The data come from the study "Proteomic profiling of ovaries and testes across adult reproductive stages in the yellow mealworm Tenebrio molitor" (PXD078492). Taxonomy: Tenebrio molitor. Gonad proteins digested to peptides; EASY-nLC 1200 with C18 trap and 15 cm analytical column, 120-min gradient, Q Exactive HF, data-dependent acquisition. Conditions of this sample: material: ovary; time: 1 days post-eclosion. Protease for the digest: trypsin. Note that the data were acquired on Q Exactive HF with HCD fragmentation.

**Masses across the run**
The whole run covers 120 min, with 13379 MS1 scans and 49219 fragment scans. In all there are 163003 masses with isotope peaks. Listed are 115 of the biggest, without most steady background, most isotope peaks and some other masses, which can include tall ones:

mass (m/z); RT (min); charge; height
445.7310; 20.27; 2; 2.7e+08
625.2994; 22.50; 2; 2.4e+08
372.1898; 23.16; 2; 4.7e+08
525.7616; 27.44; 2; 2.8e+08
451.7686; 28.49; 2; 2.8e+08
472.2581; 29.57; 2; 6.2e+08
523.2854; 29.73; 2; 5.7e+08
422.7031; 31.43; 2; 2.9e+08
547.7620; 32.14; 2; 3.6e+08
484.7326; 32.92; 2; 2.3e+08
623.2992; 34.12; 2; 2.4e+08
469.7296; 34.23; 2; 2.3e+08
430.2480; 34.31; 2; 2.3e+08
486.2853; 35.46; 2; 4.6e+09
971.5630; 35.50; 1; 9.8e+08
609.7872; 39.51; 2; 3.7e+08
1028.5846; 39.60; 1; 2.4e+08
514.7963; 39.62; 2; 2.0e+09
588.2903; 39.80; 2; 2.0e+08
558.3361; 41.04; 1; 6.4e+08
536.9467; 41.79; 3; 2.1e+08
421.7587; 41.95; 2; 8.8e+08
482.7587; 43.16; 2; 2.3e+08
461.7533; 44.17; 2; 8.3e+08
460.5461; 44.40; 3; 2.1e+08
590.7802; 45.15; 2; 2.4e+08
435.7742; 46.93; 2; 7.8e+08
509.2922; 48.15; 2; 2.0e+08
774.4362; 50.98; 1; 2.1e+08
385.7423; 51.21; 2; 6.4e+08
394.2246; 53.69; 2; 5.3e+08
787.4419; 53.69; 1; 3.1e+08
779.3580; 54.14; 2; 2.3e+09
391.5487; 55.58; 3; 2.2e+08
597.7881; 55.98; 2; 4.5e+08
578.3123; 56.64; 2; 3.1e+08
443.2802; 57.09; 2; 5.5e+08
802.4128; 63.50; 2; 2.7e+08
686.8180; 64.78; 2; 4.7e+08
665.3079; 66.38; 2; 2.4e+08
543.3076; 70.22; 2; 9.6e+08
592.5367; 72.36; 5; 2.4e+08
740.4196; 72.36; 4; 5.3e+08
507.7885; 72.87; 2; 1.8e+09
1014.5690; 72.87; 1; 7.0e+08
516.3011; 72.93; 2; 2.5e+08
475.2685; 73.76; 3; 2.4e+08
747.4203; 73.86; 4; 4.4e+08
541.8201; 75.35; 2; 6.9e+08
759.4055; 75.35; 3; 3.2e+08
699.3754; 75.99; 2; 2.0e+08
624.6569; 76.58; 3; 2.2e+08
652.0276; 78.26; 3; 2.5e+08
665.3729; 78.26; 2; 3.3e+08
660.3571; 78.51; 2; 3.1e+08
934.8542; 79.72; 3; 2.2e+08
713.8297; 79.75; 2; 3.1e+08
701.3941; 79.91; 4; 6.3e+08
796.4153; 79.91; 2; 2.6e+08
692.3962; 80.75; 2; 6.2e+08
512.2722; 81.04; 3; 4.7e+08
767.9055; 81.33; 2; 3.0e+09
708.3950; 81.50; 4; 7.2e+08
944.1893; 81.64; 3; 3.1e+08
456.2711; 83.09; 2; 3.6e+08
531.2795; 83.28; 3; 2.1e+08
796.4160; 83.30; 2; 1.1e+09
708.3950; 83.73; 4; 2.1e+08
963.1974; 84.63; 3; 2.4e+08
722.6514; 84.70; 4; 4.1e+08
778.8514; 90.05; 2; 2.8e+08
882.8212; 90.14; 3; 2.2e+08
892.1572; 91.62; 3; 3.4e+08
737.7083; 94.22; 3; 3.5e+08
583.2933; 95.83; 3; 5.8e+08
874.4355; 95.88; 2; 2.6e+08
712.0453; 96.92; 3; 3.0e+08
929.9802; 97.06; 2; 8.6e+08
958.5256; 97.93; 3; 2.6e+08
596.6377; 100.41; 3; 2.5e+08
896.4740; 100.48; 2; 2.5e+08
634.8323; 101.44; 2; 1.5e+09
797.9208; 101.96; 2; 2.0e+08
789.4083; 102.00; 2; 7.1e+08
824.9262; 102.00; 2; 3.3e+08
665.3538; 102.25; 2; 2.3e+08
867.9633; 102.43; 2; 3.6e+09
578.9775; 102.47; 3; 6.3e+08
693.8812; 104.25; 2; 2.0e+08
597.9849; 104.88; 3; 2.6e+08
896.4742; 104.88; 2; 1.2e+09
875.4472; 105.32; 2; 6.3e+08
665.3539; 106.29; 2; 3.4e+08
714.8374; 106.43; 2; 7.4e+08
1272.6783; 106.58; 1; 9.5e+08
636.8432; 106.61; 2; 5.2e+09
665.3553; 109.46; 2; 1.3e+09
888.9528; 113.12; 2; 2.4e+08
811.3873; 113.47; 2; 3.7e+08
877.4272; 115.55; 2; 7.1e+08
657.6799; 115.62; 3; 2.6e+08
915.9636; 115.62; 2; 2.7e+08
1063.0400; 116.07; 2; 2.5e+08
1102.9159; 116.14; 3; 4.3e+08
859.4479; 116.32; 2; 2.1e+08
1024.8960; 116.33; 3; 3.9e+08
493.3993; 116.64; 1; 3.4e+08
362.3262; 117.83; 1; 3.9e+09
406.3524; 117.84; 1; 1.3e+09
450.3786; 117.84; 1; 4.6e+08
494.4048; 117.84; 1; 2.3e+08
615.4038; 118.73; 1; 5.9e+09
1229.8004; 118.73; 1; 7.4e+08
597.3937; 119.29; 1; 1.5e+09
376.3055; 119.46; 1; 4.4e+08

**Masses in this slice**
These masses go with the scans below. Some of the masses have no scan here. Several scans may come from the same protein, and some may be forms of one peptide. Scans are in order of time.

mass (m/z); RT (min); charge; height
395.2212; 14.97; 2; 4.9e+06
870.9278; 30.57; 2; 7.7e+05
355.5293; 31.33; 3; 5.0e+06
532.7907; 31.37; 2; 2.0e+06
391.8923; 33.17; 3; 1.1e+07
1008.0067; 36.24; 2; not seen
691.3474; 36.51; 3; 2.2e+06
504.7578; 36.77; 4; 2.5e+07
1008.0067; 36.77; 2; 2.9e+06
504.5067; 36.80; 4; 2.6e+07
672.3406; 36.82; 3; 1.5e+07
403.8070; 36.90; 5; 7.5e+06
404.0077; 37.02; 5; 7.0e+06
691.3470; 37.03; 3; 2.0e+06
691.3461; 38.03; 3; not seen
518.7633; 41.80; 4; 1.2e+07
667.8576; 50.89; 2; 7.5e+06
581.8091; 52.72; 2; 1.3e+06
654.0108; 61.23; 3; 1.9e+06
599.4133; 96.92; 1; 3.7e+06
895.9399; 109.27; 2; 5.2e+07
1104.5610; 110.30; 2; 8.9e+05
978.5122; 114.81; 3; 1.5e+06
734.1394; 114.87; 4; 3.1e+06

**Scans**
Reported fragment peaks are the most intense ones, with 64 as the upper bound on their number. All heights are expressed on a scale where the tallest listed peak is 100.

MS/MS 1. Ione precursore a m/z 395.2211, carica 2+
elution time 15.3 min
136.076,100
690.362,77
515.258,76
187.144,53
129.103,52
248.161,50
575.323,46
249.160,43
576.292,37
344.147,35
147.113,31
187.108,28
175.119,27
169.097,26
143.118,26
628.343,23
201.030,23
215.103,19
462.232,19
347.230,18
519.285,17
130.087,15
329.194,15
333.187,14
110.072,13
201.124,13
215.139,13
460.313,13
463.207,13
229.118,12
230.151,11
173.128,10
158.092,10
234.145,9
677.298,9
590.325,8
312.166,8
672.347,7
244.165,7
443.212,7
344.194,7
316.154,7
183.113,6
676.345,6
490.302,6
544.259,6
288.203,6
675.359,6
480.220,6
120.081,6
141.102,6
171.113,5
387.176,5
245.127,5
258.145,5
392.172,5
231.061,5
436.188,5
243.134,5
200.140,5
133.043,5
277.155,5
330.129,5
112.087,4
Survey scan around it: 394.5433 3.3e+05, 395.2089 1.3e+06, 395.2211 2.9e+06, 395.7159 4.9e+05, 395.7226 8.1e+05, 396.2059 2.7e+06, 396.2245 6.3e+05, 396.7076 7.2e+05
Matched peaks:
| m/z | ion |
|---|---|
| 147.113 | y1 |
| 248.161 | y2 |
| 347.230 | y3 |
| 460.313 | y4 |
| 690.362 | y6 |
| 215.103 | b2 |
| 330.129 | b3 |
| 443.212 | b4 |
| 129.103 | y1-H2O |
| 130.087 | y1-NH3 |
| 230.151 | y2-H2O |
| 187.108 | a2 |
| 344.147 | DDL internal |
Best hit: VDDLVTK (99%)
Source protein: Uncharacterized protein (GEV33_006798, A0A8J6HLZ5)

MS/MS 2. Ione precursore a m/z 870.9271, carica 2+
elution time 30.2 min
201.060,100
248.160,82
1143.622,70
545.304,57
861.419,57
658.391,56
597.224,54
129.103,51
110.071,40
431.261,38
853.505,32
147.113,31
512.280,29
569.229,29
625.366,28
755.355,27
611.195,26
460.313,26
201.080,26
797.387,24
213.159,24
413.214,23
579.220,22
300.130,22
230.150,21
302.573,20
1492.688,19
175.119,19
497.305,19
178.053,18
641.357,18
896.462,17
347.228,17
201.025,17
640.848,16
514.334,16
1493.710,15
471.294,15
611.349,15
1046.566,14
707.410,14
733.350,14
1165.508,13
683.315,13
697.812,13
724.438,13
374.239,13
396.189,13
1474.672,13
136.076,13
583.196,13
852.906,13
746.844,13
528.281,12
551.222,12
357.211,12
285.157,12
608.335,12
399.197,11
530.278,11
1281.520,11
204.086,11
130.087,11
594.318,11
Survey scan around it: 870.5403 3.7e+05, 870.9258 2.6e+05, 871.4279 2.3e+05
Matched peaks:
| m/z | ion |
|---|---|
| 147.113 | y1 |
| 248.160 | y2 |
| 347.228 | y3 |
| 460.313 | y4 |
| 1046.566 | y9 |
| 1143.622 | y10 |
| 640.848 | y11^2 |
| 597.224 | b5 |
| 1165.508 | b10 |
| 1492.688 | b13 |
| 746.844 | b13^2 |
| 129.103 | y1-H2O |
| 130.087 | y1-NH3 |
| 230.150 | y2-H2O |
| 579.220 | b5-H2O |
| 1474.672 | b13-H2O |
| 569.229 | a5 |
| 861.419 | parent-H2O^2 |
| 357.211 | EKV internal |
| 110.071 | Imm-H |
Best hit: ENSEHPEKVDDLVTK at M+1 (99%)
Source protein: Uncharacterized protein (GEV33_006798, A0A8J6HLZ5)

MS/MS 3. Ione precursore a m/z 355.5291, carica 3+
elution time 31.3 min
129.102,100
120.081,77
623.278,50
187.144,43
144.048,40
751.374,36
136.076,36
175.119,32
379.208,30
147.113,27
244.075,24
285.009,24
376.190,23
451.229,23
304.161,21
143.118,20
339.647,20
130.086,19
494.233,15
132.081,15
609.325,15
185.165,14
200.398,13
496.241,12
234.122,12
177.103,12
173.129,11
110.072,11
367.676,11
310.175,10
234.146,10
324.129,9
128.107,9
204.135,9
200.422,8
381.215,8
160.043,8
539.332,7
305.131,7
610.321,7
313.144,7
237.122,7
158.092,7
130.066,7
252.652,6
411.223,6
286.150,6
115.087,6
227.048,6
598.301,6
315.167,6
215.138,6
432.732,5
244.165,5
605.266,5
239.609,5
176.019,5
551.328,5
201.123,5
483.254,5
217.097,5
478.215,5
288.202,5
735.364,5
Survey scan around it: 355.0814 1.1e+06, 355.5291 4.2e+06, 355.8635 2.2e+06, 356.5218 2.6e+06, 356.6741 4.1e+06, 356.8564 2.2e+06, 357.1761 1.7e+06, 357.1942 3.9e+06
Matched peaks:
| m/z | ion |
|---|---|
| 175.119 | y1 |
| 379.208 | y3 |
| 494.233 | y4 |
| 623.278 | y5 |
| 751.374 | y6 |
| 376.190 | y6^2 |
| 432.732 | y7^2 |
| 483.254 | y8^2 |
| 201.123 | b2 |
| 158.092 | y1-NH3 |
| 605.266 | y5-H2O |
| 367.676 | y6-NH3^2 |
| 173.129 | a2 |
| 120.081 | Imm-F |
Best hit: VTLKEDGFR (99%)
Source protein: Phosphate carrier protein, mitochondrial (GEV33_012035, A0A8J6LFG9)

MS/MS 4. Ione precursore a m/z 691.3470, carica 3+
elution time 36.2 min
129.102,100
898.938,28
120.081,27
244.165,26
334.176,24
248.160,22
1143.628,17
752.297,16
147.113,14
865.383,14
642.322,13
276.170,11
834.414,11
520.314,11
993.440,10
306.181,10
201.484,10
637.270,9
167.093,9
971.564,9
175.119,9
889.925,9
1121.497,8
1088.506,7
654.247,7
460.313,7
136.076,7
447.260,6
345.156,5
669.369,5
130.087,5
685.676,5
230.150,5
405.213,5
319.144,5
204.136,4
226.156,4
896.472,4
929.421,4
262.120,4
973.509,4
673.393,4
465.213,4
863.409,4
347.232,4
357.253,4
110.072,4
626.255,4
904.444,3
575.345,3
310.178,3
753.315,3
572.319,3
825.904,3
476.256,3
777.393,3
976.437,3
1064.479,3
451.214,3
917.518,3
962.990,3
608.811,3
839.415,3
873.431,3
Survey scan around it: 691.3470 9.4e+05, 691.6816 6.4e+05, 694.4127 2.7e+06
Compared with scan 1, the neutral mass is about 1282.59 Da heavier. Recurring here: scan 1's y1, y2, y3 and y4.
Matched peaks:
| m/z | ion |
|---|---|
| 147.113 | y1 |
| 248.160 | y2 |
| 347.232 | y3 |
| 460.313 | y4 |
| 575.345 | y5 |
| 917.518 | y8 |
| 1143.628 | y10 |
| 572.319 | y10^2 |
| 669.369 | y11^2 |
| 777.393 | y13^2 |
| 834.414 | y14^2 |
| 898.938 | y15^2 |
| 962.990 | y16^2 |
| 642.322 | y16^3 |
| 276.170 | b2 |
| 405.213 | b3 |
| 929.421 | b7 |
| 465.213 | b7^2 |
| 863.409 | b14^2 |
| 129.102 | y1-H2O |
| 130.087 | y1-NH3 |
| 230.150 | y2-H2O |
| 825.904 | y14-NH3^2 |
| 889.925 | y15-H2O^2 |
| 904.444 | b15-NH3^2 |
| 685.676 | parent-NH3^3 |
| 110.072 | Imm-H |
| 120.081 | Imm-F |
Best hit: FKENSEH(cam)PEKVDDLVTK (80%); alternatively FKENSE(cam)HPEKVDDLVTK (10%)
Source protein: Uncharacterized protein (GEV33_006798, A0A8J6HLZ5)

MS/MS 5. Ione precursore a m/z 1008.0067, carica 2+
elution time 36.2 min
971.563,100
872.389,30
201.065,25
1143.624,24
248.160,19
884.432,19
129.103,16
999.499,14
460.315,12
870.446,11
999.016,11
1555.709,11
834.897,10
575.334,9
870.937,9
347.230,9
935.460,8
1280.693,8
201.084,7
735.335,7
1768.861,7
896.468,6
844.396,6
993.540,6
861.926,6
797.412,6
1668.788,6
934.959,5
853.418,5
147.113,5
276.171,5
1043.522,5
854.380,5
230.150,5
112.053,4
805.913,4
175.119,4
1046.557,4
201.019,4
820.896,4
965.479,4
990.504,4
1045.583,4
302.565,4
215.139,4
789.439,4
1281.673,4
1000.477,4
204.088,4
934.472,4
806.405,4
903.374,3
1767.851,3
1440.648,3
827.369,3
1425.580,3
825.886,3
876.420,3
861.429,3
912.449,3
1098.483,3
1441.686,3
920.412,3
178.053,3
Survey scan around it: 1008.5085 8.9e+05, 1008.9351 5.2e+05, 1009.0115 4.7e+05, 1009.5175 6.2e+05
Compared with scan 1, the neutral mass is about 1225.57 Da heavier. Shared peaks include scan 1's y1, y2, y3 and y4. Shifted by that mass: scan 1's b3 to 1555.709 (b13 here), b4 to 1668.788 (b14 here).
Matched peaks:
| m/z | ion |
|---|---|
| 147.113 | y1 |
| 248.160 | y2 |
| 347.230 | y3 |
| 460.315 | y4 |
| 575.334 | y5 |
| 789.439 | y7 |
| 1046.557 | y9 |
| 1143.624 | y10 |
| 1280.693 | y11 |
| 805.913 | y14^2 |
| 934.472 | y16^2 |
| 276.171 | b2 |
| 735.335 | b6 |
| 872.389 | b7 |
| 1098.483 | b9 |
| 1555.709 | b13 |
| 1668.788 | b14 |
| 834.897 | b14^2 |
| 1767.851 | b15 |
| 884.432 | b15^2 |
| 934.959 | b16^2 |
| 129.103 | y1-H2O |
| 230.150 | y2-H2O |
| 861.429 | y15-H2O^2 |
| 861.926 | y15-NH3^2 |
| 854.380 | b7-H2O |
| 825.886 | b14-H2O^2 |
| 844.396 | a7 |
| 999.016 | parent-H2O^2 |
| 999.499 | parent-NH3^2 |
| 935.460 | b16^2+i |
| 1768.861 | b15+i |
Best hit: FKENSEHPEKVDDLVTK (99%)
Source protein: Uncharacterized protein (GEV33_006798, A0A8J6HLZ5)

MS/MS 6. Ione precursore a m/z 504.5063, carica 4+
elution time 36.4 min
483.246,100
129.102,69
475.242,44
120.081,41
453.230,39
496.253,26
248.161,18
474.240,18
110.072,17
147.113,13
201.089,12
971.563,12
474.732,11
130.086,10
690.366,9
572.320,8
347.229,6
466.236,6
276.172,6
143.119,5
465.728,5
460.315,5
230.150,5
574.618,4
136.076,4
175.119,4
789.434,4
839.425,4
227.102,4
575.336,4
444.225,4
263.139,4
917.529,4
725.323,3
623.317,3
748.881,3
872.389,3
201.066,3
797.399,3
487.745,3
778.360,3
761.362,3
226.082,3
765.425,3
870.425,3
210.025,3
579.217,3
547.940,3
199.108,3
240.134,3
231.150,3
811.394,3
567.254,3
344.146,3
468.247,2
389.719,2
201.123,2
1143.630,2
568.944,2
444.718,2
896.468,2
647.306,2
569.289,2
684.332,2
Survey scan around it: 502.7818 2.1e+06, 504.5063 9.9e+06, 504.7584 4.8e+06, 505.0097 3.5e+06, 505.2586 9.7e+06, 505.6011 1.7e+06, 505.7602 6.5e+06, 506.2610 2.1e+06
Same neutral mass as scan 5, in a different charge state and at about the same time. The peaks in common include that scan's b7, y1, y2, y3, y4, y5, y7 and y10.
Matched peaks:
| m/z | ion |
|---|---|
| 147.113 | y1 |
| 248.161 | y2 |
| 347.229 | y3 |
| 460.315 | y4 |
| 575.336 | y5 |
| 690.366 | y6 |
| 789.434 | y7 |
| 917.529 | y8 |
| 1143.630 | y10 |
| 572.320 | y10^2 |
| 748.881 | y13^2 |
| 870.425 | y15^2 |
| 623.317 | y16^3 |
| 276.172 | b2 |
| 872.389 | b7 |
| 778.360 | b13^2 |
| 129.102 | y1-H2O |
| 130.086 | y1-NH3 |
| 230.150 | y2-H2O |
| 797.399 | y14-NH3^2 |
| 344.146 | DDL internal |
| 569.289 | PEKVD internal |
| 110.072 | Imm-H |
| 120.081 | Imm-F |
Best hit: FKENSEHPEKVDDLVTK (99%)
Source protein: Uncharacterized protein (GEV33_006798, A0A8J6HLZ5)

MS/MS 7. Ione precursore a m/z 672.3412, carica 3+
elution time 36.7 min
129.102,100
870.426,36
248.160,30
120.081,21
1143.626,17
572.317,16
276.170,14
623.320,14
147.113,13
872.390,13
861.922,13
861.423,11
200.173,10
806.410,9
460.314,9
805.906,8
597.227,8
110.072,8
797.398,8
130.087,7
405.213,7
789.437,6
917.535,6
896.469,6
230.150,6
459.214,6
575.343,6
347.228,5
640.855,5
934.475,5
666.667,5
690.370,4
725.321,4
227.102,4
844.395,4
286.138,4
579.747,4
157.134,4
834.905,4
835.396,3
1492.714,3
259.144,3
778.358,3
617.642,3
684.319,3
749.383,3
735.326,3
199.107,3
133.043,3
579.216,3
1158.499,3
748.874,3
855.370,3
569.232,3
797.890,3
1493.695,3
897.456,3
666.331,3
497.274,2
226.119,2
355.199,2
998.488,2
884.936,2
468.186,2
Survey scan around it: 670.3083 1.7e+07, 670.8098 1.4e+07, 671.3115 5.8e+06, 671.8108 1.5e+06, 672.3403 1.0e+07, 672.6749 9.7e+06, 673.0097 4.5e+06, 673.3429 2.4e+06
The same neutral mass as scan 5, at another charge and at about the same time. Shared peaks include scan 5's y2, y3, y4, y5, y7, y10, y14^2 and y16^2.
Matched peaks:
| m/z | ion |
|---|---|
| 147.113 | y1 |
| 248.160 | y2 |
| 347.228 | y3 |
| 460.314 | y4 |
| 575.343 | y5 |
| 690.370 | y6 |
| 789.437 | y7 |
| 917.535 | y8 |
| 1143.626 | y10 |
| 572.317 | y10^2 |
| 640.855 | y11^2 |
| 748.874 | y13^2 |
| 805.906 | y14^2 |
| 870.426 | y15^2 |
| 934.475 | y16^2 |
| 623.320 | y16^3 |
| 276.170 | b2 |
| 405.213 | b3 |
| 735.326 | b6 |
| 872.390 | b7 |
| 778.358 | b13^2 |
| 834.905 | b14^2 |
| 129.102 | y1-H2O |
| 130.087 | y1-NH3 |
| 230.150 | y2-H2O |
| 797.398 | y14-NH3^2 |
| 861.423 | y15-H2O^2 |
| 861.922 | y15-NH3^2 |
| 259.144 | b2-NH3 |
| 855.370 | b7-NH3 |
| 844.395 | a7 |
| 666.331 | parent-H2O^3 |
| 666.667 | parent-NH3^3 |
| 199.107 | PE-CO internal |
| 227.102 | PE internal |
| 355.199 | PEK internal |
| 468.186 | NSEH internal |
| 684.319 | PEKVDD internal |
| 110.072 | Imm-H |
| 120.081 | Imm-F |
| 806.410 | y14^2+i |
Best hit: FKENSEHPEKVDDLVTK (99%)
Source protein: Uncharacterized protein (GEV33_006798, A0A8J6HLZ5)

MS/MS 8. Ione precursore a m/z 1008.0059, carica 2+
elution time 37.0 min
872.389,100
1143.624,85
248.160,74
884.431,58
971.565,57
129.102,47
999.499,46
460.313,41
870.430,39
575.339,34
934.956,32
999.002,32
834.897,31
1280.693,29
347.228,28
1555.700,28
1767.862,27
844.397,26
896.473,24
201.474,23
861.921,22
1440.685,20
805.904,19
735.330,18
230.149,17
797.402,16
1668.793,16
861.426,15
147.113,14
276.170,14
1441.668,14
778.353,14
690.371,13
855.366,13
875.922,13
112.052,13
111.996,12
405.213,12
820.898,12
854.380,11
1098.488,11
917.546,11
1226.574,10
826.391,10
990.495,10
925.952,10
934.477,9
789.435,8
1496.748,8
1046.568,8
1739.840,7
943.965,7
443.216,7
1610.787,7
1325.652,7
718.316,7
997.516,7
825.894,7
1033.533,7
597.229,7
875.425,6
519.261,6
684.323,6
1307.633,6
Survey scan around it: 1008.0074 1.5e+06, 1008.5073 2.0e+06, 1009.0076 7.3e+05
Same neutral mass as scan 6, at another charge. Shared peaks include that scan's y2, y3, y4, y5, y6, y7, y10 and y15^2.
Matched peaks:
| m/z | ion |
|---|---|
| 147.113 | y1 |
| 248.160 | y2 |
| 347.228 | y3 |
| 460.313 | y4 |
| 575.339 | y5 |
| 690.371 | y6 |
| 789.435 | y7 |
| 1046.568 | y9 |
| 1143.624 | y10 |
| 1280.693 | y11 |
| 1496.748 | y13 |
| 1610.787 | y14 |
| 805.904 | y14^2 |
| 1739.840 | y15 |
| 870.430 | y15^2 |
| 934.477 | y16^2 |
| 276.170 | b2 |
| 405.213 | b3 |
| 519.261 | b4 |
| 735.330 | b6 |
| 872.389 | b7 |
| 1098.488 | b9 |
| 1226.574 | b10 |
| 1325.652 | b11 |
| 1440.685 | b12 |
| 1555.700 | b13 |
| 778.353 | b13^2 |
| 1668.793 | b14 |
| 834.897 | b14^2 |
| 1767.862 | b15 |
| 884.431 | b15^2 |
| 934.956 | b16^2 |
| 129.102 | y1-H2O |
| 230.149 | y2-H2O |
| 861.426 | y15-H2O^2 |
| 861.921 | y15-NH3^2 |
| 854.380 | b7-H2O |
| 855.366 | b7-NH3 |
| 1307.633 | b11-H2O |
| 825.894 | b14-H2O^2 |
| 826.391 | b14-NH3^2 |
| 875.425 | b15-H2O^2 |
| 875.922 | b15-NH3^2 |
| 925.952 | b16-H2O^2 |
| 844.397 | a7 |
| 999.002 | parent-H2O^2 |
| 999.499 | parent-NH3^2 |
| 443.216 | VDDL internal |
| 684.323 | PEKVDD internal |
Best hit: FKENSEHPEKVDDLVTK (99%)
Source protein: Uncharacterized protein (GEV33_006798, A0A8J6HLZ5)

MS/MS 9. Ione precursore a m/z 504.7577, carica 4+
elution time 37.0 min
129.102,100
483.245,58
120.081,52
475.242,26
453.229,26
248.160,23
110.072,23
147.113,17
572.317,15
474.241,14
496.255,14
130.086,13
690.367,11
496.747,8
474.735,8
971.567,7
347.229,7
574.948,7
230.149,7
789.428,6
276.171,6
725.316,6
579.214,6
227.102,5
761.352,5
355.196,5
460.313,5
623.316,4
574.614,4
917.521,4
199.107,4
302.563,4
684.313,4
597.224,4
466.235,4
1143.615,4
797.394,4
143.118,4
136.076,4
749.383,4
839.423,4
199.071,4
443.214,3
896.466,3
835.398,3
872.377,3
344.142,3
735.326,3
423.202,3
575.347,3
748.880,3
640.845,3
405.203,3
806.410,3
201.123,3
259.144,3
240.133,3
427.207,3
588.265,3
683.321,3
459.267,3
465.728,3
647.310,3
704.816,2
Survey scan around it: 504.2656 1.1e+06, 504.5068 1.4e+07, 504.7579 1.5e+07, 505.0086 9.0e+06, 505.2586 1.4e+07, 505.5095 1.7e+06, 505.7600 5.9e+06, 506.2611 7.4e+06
Matched peaks:
| m/z | ion |
|---|---|
| 147.113 | y1 |
| 248.160 | y2 |
| 347.229 | y3 |
| 460.313 | y4 |
| 575.347 | y5 |
| 690.367 | y6 |
| 789.428 | y7 |
| 917.521 | y8 |
| 459.267 | y8^2 |
| 1143.615 | y10 |
| 572.317 | y10^2 |
| 640.845 | y11^2 |
| 748.880 | y13^2 |
| 623.316 | y16^3 |
| 276.171 | b2 |
| 735.326 | b6 |
| 872.377 | b7 |
| 129.102 | y1-H2O |
| 130.086 | y1-NH3 |
| 230.149 | y2-H2O |
| 797.394 | y14-NH3^2 |
| 259.144 | b2-NH3 |
| 355.196 | PEK internal |
| 443.214 | VDDL internal |
| 110.072 | Imm-H |
| 120.081 | Imm-F |
| 749.383 | y13^2+i |
Best hit: FKENSEHPEKVDDLVTK at M+1 (99%)
Source protein: Uncharacterized protein (GEV33_006798, A0A8J6HLZ5)

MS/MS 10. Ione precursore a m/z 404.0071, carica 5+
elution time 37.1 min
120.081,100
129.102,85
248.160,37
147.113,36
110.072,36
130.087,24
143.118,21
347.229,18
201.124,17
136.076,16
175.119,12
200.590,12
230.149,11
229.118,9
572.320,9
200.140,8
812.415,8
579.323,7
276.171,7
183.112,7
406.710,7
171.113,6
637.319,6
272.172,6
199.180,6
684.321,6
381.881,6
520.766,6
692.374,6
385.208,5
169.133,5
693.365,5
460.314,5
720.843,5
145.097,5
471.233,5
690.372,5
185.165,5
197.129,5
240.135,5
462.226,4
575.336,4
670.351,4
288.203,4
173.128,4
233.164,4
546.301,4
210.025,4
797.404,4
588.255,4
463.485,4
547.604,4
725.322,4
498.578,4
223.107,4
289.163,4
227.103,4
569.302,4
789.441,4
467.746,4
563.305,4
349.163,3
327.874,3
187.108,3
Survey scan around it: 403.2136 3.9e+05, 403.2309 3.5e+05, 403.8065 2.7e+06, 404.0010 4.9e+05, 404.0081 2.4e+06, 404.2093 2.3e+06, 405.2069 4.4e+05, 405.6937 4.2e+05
Matched peaks:
| m/z | ion |
|---|---|
| 147.113 | y1 |
| 248.160 | y2 |
| 347.229 | y3 |
| 460.314 | y4 |
| 575.336 | y5 |
| 690.372 | y6 |
| 789.441 | y7 |
| 572.320 | y10^2 |
| 381.881 | y10^3 |
| 276.171 | b2 |
| 720.843 | b12^2 |
| 129.102 | y1-H2O |
| 130.087 | y1-NH3 |
| 230.149 | y2-H2O |
| 563.305 | y10-H2O^2 |
| 797.404 | y14-NH3^2 |
| 173.128 | VT-CO internal |
| 183.112 | VT-H2O internal |
| 201.124 | VT internal |
| 227.103 | PE internal |
| 229.118 | DL internal |
| 684.321 | PEKVDD internal |
| 110.072 | Imm-H |
| 120.081 | Imm-F |
Best hit: FKENSEHPEKVDDLVTK at M+1 (98%)
Source protein: Uncharacterized protein (GEV33_006798, A0A8J6HLZ5)

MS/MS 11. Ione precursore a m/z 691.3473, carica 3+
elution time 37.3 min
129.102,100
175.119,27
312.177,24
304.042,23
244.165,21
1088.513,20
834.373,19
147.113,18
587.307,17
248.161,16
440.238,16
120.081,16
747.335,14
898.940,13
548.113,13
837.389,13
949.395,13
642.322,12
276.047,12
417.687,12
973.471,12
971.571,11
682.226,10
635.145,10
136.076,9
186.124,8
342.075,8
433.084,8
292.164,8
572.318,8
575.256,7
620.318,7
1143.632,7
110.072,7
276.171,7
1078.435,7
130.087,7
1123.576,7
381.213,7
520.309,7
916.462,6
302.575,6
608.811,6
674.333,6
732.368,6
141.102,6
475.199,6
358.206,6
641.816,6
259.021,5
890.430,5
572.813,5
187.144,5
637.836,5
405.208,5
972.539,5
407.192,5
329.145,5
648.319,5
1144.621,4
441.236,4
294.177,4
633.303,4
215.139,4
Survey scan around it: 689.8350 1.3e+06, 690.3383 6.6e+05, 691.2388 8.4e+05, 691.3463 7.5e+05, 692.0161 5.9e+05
Matched peaks:
| m/z | ion |
|---|---|
| 147.113 | y1 |
| 248.161 | y2 |
| 1143.632 | y10 |
| 572.318 | y10^2 |
| 898.940 | y15^2 |
| 642.322 | y16^3 |
| 276.171 | b2 |
| 405.208 | b3 |
| 129.102 | y1-H2O |
| 130.087 | y1-NH3 |
| 890.430 | y15-NH3^2 |
| 633.303 | b10-H2O^2 |
| 110.072 | Imm-H |
| 120.081 | Imm-F |
Best hit: FKENSEH(cam)PEKVDDLVTK (25%); alternatively FKENSE(cam)HPEKVDDLVTK (10%)
Source protein: Uncharacterized protein (GEV33_006798, A0A8J6HLZ5), if the peptide is right

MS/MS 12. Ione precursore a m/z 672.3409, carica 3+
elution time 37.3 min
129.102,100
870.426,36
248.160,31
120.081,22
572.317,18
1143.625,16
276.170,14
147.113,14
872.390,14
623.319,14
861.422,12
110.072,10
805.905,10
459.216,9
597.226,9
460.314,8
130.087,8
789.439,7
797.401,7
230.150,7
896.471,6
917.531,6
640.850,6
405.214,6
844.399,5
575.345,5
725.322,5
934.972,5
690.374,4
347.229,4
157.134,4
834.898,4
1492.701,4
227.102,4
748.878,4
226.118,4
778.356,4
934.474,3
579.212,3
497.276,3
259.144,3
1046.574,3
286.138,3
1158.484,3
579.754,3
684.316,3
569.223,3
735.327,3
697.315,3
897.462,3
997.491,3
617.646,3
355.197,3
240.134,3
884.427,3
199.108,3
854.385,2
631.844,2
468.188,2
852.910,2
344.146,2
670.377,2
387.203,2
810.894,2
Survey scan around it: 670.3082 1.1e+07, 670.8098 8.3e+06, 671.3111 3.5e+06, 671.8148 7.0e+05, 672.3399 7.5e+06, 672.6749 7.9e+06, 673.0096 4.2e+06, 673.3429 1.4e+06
The same precursor as scan 7. The peaks in common include scan 7's y10, y10^2, y11^2, y13^2, y14^2, y15^2, y16^2 and y16^3.
Matched peaks:
| m/z | ion |
|---|---|
| 147.113 | y1 |
| 248.160 | y2 |
| 347.229 | y3 |
| 460.314 | y4 |
| 575.345 | y5 |
| 690.374 | y6 |
| 789.439 | y7 |
| 917.531 | y8 |
| 1046.574 | y9 |
| 1143.625 | y10 |
| 572.317 | y10^2 |
| 640.850 | y11^2 |
| 748.878 | y13^2 |
| 805.905 | y14^2 |
| 870.426 | y15^2 |
| 934.474 | y16^2 |
| 623.319 | y16^3 |
| 276.170 | b2 |
| 405.214 | b3 |
| 735.327 | b6 |
| 872.390 | b7 |
| 778.356 | b13^2 |
| 834.898 | b14^2 |
| 884.427 | b15^2 |
| 129.102 | y1-H2O |
| 130.087 | y1-NH3 |
| 230.150 | y2-H2O |
| 631.844 | y11-H2O^2 |
| 861.422 | y15-H2O^2 |
| 259.144 | b2-NH3 |
| 387.203 | b3-H2O |
| 854.385 | b7-H2O |
| 844.399 | a7 |
| 199.108 | PE-CO internal |
| 227.102 | PE internal |
| 344.146 | DDL internal |
| 355.197 | PEK internal |
| 684.316 | PEKVDD internal |
| 110.072 | Imm-H |
| 120.081 | Imm-F |
| 934.972 | y16^2+i |
Best hit: FKENSEHPEKVDDLVTK (99%)
Source protein: Uncharacterized protein (GEV33_006798, A0A8J6HLZ5)

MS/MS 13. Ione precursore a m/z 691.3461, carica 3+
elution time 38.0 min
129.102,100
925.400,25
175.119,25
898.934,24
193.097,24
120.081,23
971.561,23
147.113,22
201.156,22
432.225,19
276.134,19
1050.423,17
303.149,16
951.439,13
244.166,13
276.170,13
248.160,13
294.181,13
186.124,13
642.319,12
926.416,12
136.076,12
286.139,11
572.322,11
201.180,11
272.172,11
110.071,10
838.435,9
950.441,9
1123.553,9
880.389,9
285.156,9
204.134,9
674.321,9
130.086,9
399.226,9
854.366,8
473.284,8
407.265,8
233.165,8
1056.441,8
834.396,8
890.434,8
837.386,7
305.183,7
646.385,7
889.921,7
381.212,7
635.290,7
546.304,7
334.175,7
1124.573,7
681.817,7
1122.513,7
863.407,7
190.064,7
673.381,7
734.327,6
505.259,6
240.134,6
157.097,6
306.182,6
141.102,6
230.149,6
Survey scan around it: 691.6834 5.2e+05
Matched peaks:
| m/z | ion |
|---|---|
| 147.113 | y1 |
| 248.160 | y2 |
| 572.322 | y10^2 |
| 898.934 | y15^2 |
| 276.170 | b2 |
| 863.407 | b14^2 |
| 129.102 | y1-H2O |
| 130.086 | y1-NH3 |
| 230.149 | y2-H2O |
| 110.071 | Imm-H |
| 120.081 | Imm-F |
Best hit: FKENSEH(cam)PEKVDDLVTK (15%); alternatively FKENSE(cam)HPEKVDDLVTK (5%); alternatively FKE(cam)NSEHPEKVDDLVTK (5%)
Source protein: Uncharacterized protein (GEV33_006798, A0A8J6HLZ5), if the peptide is right

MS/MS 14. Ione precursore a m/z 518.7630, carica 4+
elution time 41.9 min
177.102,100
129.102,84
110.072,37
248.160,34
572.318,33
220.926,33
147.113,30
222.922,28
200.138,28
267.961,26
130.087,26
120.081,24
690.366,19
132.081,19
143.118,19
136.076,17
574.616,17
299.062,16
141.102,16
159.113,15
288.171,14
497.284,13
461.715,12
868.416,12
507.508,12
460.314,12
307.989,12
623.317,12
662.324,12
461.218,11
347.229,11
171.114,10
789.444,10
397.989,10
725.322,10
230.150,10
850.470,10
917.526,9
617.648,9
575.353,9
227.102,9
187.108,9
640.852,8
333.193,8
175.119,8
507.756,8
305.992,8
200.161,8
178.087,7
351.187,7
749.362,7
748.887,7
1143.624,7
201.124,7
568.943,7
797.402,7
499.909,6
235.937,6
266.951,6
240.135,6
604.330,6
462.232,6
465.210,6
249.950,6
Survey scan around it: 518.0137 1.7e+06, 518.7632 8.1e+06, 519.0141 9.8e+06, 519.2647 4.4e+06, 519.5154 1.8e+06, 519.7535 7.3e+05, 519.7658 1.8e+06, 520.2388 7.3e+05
Compared with scan 7, this peptide measures about 57.02 Da heavier. Recurring here: that scan's y6, y7, y8, y10, y10^2, y11^2, y13^2 and y16^3. Moved by the same mass: that scan's b2 to 333.193, b3 to 462.232.
Matched peaks:
| m/z | ion |
|---|---|
| 147.113 | y1 |
| 248.160 | y2 |
| 347.229 | y3 |
| 460.314 | y4 |
| 288.171 | y5^2 |
| 690.366 | y6 |
| 789.444 | y7 |
| 917.526 | y8 |
| 1143.624 | y10 |
| 572.318 | y10^2 |
| 640.852 | y11^2 |
| 748.887 | y13^2 |
| 623.317 | y16^3 |
| 333.193 | b2 |
| 462.232 | b3 |
| 465.210 | b7^2 |
| 749.362 | b12^2 |
| 499.909 | b12^3 |
| 129.102 | y1-H2O |
| 130.087 | y1-NH3 |
| 230.150 | y2-H2O |
| 797.402 | y14-NH3^2 |
| 177.102 | a1 |
| 201.124 | VT internal |
| 227.102 | PE internal |
| 110.072 | Imm-H |
| 120.081 | Imm-F |
Best hit: (cam)-FKENSEHPEKVDDLVTK (80%); alternatively FK(cam)ENSEHPEKVDDLVTK (5%)
Source protein: Uncharacterized protein (GEV33_006798, A0A8J6HLZ5)

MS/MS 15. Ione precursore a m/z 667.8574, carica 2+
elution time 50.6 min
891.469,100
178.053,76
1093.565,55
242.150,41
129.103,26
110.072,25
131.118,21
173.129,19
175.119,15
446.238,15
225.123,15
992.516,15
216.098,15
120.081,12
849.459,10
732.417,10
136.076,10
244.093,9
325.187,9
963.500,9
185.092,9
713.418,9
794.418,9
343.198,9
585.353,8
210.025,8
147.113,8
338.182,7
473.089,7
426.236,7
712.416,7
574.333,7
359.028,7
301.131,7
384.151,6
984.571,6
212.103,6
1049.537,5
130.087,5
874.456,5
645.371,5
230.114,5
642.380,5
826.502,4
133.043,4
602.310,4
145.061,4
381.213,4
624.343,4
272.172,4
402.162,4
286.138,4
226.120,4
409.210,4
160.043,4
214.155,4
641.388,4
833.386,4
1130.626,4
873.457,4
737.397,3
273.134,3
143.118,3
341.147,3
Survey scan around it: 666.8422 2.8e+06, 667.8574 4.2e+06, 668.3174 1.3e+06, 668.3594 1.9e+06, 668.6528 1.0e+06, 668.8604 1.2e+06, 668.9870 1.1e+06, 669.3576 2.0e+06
Matched peaks:
| m/z | ion |
|---|---|
| 175.119 | y1 |
| 574.333 | y5 |
| 737.397 | y6 |
| 794.418 | y7 |
| 891.469 | y8 |
| 446.238 | y8^2 |
| 992.516 | y9 |
| 1093.565 | y10 |
| 242.150 | b2 |
| 343.198 | b3 |
| 873.457 | y8-H2O |
| 602.310 | y11-H2O^2 |
| 225.123 | b2-NH3 |
| 325.187 | b3-H2O |
| 426.236 | b4-H2O |
| 214.155 | a2 |
| 212.103 | QT-H2O internal |
| 216.098 | NT internal |
| 230.114 | QT internal |
| 136.076 | Imm-Y |
Best hit: IQTTPGYANTLR (99%)
Source protein: Phosphate carrier protein, mitochondrial (GEV33_012035, A0A8J6LFG9)

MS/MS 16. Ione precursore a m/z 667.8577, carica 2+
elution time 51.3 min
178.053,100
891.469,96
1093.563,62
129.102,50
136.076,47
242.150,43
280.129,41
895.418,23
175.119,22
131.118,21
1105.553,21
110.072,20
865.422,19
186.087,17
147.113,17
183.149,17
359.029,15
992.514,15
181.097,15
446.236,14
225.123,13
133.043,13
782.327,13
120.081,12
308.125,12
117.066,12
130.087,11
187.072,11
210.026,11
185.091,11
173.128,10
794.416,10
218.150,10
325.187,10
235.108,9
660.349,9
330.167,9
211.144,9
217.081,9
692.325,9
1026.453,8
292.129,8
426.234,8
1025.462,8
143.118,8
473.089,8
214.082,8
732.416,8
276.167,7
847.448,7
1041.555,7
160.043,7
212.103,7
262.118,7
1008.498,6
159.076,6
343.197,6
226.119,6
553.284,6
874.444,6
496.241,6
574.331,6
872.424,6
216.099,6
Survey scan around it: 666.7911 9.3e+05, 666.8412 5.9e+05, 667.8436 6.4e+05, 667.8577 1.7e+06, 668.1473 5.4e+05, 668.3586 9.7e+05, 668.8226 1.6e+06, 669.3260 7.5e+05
The same precursor as scan 15. Recurring here: scan 15's b3, y1, y5, y7, y8, y8^2, y9 and y10.
Matched peaks:
| m/z | ion |
|---|---|
| 175.119 | y1 |
| 574.331 | y5 |
| 794.416 | y7 |
| 891.469 | y8 |
| 446.236 | y8^2 |
| 992.514 | y9 |
| 1093.563 | y10 |
| 242.150 | b2 |
| 343.197 | b3 |
| 874.444 | y8-NH3 |
| 225.123 | b2-NH3 |
| 325.187 | b3-H2O |
| 426.234 | b4-H2O |
| 292.129 | GYA internal |
| 136.076 | Imm-Y |
Best hit: IQTTPGYANTLR (99%)
Source protein: Phosphate carrier protein, mitochondrial (GEV33_012035, A0A8J6LFG9)

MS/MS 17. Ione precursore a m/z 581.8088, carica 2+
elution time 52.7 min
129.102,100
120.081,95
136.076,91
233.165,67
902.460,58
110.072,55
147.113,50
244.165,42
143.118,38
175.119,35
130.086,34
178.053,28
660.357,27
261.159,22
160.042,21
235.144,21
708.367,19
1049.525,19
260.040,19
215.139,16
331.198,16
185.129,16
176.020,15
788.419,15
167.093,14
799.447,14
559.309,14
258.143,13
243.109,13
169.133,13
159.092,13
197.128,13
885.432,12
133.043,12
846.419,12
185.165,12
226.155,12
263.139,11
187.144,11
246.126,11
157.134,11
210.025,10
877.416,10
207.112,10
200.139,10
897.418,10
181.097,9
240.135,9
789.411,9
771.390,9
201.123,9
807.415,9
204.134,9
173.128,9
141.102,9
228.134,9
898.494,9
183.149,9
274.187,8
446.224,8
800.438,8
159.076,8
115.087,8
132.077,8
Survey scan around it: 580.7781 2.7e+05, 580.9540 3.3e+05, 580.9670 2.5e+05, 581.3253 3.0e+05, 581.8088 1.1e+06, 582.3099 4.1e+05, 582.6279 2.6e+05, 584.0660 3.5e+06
Matched peaks:
| m/z | ion |
|---|---|
| 147.113 | y1 |
| 244.165 | y2 |
| 331.198 | y3 |
| 446.224 | y4 |
| 559.309 | y5 |
| 660.357 | y6 |
| 788.419 | y7 |
| 902.460 | y8 |
| 1049.525 | y9 |
| 261.159 | b2 |
| 129.102 | y1-H2O |
| 130.086 | y1-NH3 |
| 226.155 | y2-H2O |
| 771.390 | y7-NH3 |
| 885.432 | y8-NH3 |
| 233.165 | a2 |
| 120.081 | Imm-F |
Best hit: LFNQTLDSPK (99%)
Source protein: Nucleoporin NUP35 (GEV33_007508, A0A8J6HII7)

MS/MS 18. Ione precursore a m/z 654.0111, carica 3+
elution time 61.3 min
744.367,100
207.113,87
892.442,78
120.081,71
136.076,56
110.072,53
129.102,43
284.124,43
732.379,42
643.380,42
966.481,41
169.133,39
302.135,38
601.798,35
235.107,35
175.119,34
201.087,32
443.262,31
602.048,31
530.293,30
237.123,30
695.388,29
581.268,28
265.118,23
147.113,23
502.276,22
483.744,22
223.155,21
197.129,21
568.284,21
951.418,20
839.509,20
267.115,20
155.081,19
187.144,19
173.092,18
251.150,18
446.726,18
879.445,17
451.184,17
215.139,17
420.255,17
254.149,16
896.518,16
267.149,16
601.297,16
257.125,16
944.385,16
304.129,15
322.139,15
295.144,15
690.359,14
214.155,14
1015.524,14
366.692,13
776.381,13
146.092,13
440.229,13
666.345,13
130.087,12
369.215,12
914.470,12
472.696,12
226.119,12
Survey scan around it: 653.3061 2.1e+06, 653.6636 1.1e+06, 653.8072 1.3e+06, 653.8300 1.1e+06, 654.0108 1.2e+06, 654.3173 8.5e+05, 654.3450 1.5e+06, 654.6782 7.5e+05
Matched peaks:
| m/z | ion |
|---|---|
| 147.113 | y1 |
| 443.262 | y4 |
| 530.293 | y5 |
| 643.380 | y6 |
| 839.509 | y8 |
| 420.255 | y8^2 |
| 896.518 | y9 |
| 581.268 | b6 |
| 951.418 | b10 |
| 129.102 | y1-H2O |
| 130.087 | y1-NH3 |
| 110.072 | Imm-H |
Best hit: VSAGHEPGTDLGPVISPQAK (90%)
Source protein: Probable methylmalonate-semialdehyde/malonate-semialdehyde dehydrogenase [acylating], mitochondrial (GEV33_009375, A0A8J6H7I0)

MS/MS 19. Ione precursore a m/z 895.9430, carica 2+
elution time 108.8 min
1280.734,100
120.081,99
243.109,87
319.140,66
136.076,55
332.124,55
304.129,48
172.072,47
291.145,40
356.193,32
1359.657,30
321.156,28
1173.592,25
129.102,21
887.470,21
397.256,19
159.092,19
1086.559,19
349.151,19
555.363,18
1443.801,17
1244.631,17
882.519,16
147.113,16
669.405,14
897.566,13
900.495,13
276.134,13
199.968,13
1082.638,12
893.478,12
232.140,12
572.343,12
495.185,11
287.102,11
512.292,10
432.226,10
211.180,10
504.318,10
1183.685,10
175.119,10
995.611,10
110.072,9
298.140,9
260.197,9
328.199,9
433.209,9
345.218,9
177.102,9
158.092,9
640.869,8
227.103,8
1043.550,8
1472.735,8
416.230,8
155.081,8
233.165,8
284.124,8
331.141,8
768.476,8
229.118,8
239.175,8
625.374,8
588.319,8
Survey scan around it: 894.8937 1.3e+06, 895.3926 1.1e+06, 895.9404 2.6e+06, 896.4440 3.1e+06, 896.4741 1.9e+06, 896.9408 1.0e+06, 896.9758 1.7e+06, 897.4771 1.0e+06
Matched peaks:
| m/z | ion |
|---|---|
| 147.113 | y1 |
| 260.197 | y2 |
| 397.256 | y3 |
| 625.374 | y5 |
| 900.495 | y7 |
| 1086.559 | y9 |
| 1173.592 | y10 |
| 1244.631 | y11 |
| 1359.657 | y12 |
| 1472.735 | y13 |
| 172.072 | b2 |
| 319.140 | b3 |
| 432.226 | b4 |
| 129.102 | y1-H2O |
| 291.145 | a3 |
| 433.209 | GFID internal |
| 110.072 | Imm-H |
| 120.081 | Imm-F |
Best hit: (carb)-AGFIDASGEFQLDHIK (80%)
Source protein: Uncharacterized protein (GEV33_006798, A0A8J6HLZ5), if the peptide is right

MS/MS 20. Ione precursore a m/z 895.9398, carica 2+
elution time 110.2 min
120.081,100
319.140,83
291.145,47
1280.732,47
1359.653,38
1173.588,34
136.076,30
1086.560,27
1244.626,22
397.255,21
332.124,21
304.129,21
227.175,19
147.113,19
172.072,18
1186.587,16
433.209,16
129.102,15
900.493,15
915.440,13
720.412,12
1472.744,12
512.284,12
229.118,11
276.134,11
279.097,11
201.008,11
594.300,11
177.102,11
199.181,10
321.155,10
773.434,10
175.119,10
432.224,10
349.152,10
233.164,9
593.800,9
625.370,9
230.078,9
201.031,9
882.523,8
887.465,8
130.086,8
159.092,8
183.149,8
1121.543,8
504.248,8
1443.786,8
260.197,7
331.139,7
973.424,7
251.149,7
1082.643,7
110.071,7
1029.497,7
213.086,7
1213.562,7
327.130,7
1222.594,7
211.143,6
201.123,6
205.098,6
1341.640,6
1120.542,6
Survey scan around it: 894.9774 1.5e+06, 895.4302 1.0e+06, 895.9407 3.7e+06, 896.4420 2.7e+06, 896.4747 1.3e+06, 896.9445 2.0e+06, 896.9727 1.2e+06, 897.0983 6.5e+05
Matched peaks:
| m/z | ion |
|---|---|
| 147.113 | y1 |
| 260.197 | y2 |
| 397.255 | y3 |
| 512.284 | y4 |
| 625.370 | y5 |
| 900.493 | y7 |
| 1086.560 | y9 |
| 1173.588 | y10 |
| 1244.626 | y11 |
| 1359.653 | y12 |
| 1472.744 | y13 |
| 172.072 | b2 |
| 319.140 | b3 |
| 432.224 | b4 |
| 129.102 | y1-H2O |
| 130.086 | y1-NH3 |
| 1341.640 | y12-H2O |
| 291.145 | a3 |
| 177.102 | GF-CO internal |
| 201.123 | ID-CO internal |
| 205.098 | GF internal |
| 229.118 | ID internal |
| 251.149 | HI internal |
| 276.134 | FQ internal |
| 433.209 | GFID internal |
| 504.248 | FQLD internal |
| 110.071 | Imm-H |
| 120.081 | Imm-F |
Best hit: (carb)-AGFIDASGEFQLDHIK (85%)
Source protein: Uncharacterized protein (GEV33_006798, A0A8J6HLZ5)

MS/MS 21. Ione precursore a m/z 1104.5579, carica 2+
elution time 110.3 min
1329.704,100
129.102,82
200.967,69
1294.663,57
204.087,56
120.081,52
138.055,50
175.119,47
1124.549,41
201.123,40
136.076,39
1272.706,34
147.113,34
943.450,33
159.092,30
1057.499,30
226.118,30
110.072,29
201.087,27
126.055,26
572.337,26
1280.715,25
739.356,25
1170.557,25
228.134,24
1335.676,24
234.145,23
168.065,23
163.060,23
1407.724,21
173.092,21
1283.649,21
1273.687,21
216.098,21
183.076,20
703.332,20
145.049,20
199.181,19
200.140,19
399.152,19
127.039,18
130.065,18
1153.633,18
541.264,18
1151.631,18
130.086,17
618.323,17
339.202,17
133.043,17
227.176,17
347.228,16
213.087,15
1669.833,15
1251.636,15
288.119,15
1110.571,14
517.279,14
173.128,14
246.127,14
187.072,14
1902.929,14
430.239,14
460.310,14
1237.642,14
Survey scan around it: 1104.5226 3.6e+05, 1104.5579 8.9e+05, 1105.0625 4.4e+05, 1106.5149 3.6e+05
Matched peaks:
| m/z | ion |
|---|---|
| 147.113 | y1 |
| 739.356 | y7 |
| 1124.549 | y11 |
| 1237.642 | y12 |
| 1294.663 | y13 |
| 173.092 | b2 |
| 288.119 | b3 |
| 129.102 | y1-H2O |
| 130.086 | y1-NH3 |
| 200.140 | y2-H2O |
| 201.123 | y2-NH3 |
| 1251.636 | b14-H2O |
| 228.134 | GGL internal |
| 120.081 | Imm-F |
Best hit: TADASQGGLLGLGQSLSSAEFAK (90%)
Source protein: Uncharacterized protein (GEV33_011197, A0A8J6HBS0)

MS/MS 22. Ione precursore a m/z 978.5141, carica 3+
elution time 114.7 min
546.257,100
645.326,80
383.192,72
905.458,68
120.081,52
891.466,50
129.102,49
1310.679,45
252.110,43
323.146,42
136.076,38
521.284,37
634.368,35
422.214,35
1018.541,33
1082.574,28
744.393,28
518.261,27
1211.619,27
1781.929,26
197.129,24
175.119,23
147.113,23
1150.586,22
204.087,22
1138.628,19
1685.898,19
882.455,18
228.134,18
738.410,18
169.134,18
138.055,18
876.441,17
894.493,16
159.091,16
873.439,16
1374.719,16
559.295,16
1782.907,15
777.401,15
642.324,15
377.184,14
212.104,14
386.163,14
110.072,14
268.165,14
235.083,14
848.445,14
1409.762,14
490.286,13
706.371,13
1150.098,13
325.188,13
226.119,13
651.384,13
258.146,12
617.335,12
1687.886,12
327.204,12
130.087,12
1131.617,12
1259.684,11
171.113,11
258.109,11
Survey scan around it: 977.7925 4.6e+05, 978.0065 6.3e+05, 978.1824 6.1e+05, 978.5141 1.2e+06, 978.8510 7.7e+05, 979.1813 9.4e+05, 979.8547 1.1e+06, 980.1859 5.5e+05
Matched peaks:
| m/z | ion |
|---|---|
| 175.119 | y1 |
| 559.295 | y6 |
| 706.371 | y7 |
| 777.401 | y8 |
| 848.445 | y9 |
| 905.458 | y10 |
| 1018.541 | y11 |
| 1131.617 | y12 |
| 1259.684 | y13 |
| 1374.719 | y14 |
| 744.393 | y15^2 |
| 1685.898 | y17 |
| 1150.098 | y23^2 |
| 1409.762 | y28^2 |
| 252.110 | b2 |
| 323.146 | b3 |
| 422.214 | b4 |
| 521.284 | b5 |
| 634.368 | b6 |
| 235.083 | b2-NH3 |
| 617.335 | b6-NH3 |
| 110.072 | Imm-H |
| 120.081 | Imm-F |
Best hit: NHAVVLPDADKSPTIDQLIGAAFGAAGQR at M+1 (99%)
Source protein: Probable methylmalonate-semialdehyde/malonate-semialdehyde dehydrogenase [acylating], mitochondrial (GEV33_009375, A0A8J6H7I0)

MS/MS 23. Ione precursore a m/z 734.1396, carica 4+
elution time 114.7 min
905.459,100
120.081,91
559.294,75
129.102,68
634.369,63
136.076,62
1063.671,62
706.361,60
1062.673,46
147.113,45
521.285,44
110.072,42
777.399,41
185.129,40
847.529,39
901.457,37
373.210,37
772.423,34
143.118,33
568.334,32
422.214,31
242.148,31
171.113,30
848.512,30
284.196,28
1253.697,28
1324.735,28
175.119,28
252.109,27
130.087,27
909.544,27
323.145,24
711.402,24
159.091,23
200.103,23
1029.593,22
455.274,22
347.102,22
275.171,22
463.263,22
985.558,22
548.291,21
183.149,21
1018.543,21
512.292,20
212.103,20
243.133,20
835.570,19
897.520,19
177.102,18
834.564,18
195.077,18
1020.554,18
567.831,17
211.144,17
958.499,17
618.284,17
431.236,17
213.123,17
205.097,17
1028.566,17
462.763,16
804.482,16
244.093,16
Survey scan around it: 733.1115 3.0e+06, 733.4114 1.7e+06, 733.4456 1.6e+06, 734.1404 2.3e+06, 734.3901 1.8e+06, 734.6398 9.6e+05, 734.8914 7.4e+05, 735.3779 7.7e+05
Matched peaks:
| m/z | ion |
|---|---|
| 175.119 | y1 |
| 431.236 | y4 |
| 559.294 | y6 |
| 706.361 | y7 |
| 777.399 | y8 |
| 905.459 | y10 |
| 1018.543 | y11 |
| 252.109 | b2 |
| 323.145 | b3 |
| 422.214 | b4 |
| 521.285 | b5 |
| 634.369 | b6 |
| 901.457 | b17^2 |
| 200.103 | GAA internal |
| 242.148 | IGA internal |
| 284.196 | LIG internal |
| 110.072 | Imm-H |
| 120.081 | Imm-F |
Best hit: NHAVVLPDADKSPTIDQLIGAAFGAAGQR at M+1 (90%)
Source protein: Probable methylmalonate-semialdehyde/malonate-semialdehyde dehydrogenase [acylating], mitochondrial (GEV33_009375, A0A8J6H7I0)

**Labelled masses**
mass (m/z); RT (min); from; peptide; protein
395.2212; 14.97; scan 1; VDDLVTK; Uncharacterized protein (A0A8J6HLZ5)
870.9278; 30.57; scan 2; ENSEHPEKVDDLVTK at M+1; Uncharacterized protein (A0A8J6HLZ5)
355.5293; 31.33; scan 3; VTLKEDGFR; Phosphate carrier protein, mitochondrial (A0A8J6LFG9)
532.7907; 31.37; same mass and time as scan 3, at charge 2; VTLKEDGFR; Phosphate carrier protein, mitochondrial (A0A8J6LFG9)
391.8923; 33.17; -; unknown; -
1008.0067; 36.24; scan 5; FKENSEHPEKVDDLVTK; Uncharacterized protein (A0A8J6HLZ5)
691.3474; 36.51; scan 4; FKENSEH(cam)PEKVDDLVTK (site uncertain); Uncharacterized protein (A0A8J6HLZ5)
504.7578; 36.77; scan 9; FKENSEHPEKVDDLVTK at M+1; Uncharacterized protein (A0A8J6HLZ5)
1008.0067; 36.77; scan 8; FKENSEHPEKVDDLVTK; Uncharacterized protein (A0A8J6HLZ5)
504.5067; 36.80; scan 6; FKENSEHPEKVDDLVTK; Uncharacterized protein (A0A8J6HLZ5)
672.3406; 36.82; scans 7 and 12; FKENSEHPEKVDDLVTK; Uncharacterized protein (A0A8J6HLZ5)
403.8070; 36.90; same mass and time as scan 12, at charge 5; FKENSEHPEKVDDLVTK; Uncharacterized protein (A0A8J6HLZ5)
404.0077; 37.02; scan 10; FKENSEHPEKVDDLVTK at M+1; Uncharacterized protein (A0A8J6HLZ5)
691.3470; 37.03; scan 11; FKENSEH(cam)PEKVDDLVTK (only a guess); Uncharacterized protein (A0A8J6HLZ5), if the peptide is right
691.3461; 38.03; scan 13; FKENSEH(cam)PEKVDDLVTK (only a guess); Uncharacterized protein (A0A8J6HLZ5), if the peptide is right
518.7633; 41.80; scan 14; (cam)-FKENSEHPEKVDDLVTK (site uncertain); Uncharacterized protein (A0A8J6HLZ5)
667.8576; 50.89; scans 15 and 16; IQTTPGYANTLR; Phosphate carrier protein, mitochondrial (A0A8J6LFG9)
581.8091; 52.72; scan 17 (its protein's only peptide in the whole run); LFNQTLDSPK; Nucleoporin NUP35 (A0A8J6HII7) (rests on one peptide)
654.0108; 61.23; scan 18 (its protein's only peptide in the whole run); VSAGHEPGTDLGPVISPQAK; Probable methylmalonate-semialdehyde/malonate-semialdehyde dehydrogenase [acylating], mitochondrial (A0A8J6H7I0) (rests on one peptide)
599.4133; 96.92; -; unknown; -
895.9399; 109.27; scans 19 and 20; (carb)-AGFIDASGEFQLDHIK; Uncharacterized protein (A0A8J6HLZ5)
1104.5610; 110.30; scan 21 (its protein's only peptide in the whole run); TADASQGGLLGLGQSLSSAEFAK; Uncharacterized protein (A0A8J6HBS0) (rests on one peptide)
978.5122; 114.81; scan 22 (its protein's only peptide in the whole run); NHAVVLPDADKSPTIDQLIGAAFGAAGQR at M+1; Probable methylmalonate-semialdehyde/malonate-semialdehyde dehydrogenase [acylating], mitochondrial (A0A8J6H7I0) (rests on one peptide)
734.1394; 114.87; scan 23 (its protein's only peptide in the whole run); NHAVVLPDADKSPTIDQLIGAAFGAAGQR at M+1; Probable methylmalonate-semialdehyde/malonate-semialdehyde dehydrogenase [acylating], mitochondrial (A0A8J6H7I0) (rests on one peptide)

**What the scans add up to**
- Scans 1, 2, 4, 5, 6, 7, 8, 9, 10, 12, 14 and 20: 4 peptides of Uncharacterized protein (GEV33_006798, A0A8J6HLZ5). These scans cover residues 300-315 and 318-334 of its 358 residues. Scans 11, 13 and 19 may belong here too.
- Scans 3, 15 and 16: 2 peptides of Phosphate carrier protein, mitochondrial (GEV33_012035, A0A8J6LFG9). These scans cover residues 109-117 and 190-201 of its 364 residues.
- Scans 18, 22 and 23: 2 peptides of Probable methylmalonate-semialdehyde/malonate-semialdehyde dehydrogenase [acylating], mitochondrial (GEV33_009375, A0A8J6H7I0). These scans cover residues 596-624 and 653-672 of its 1267 residues.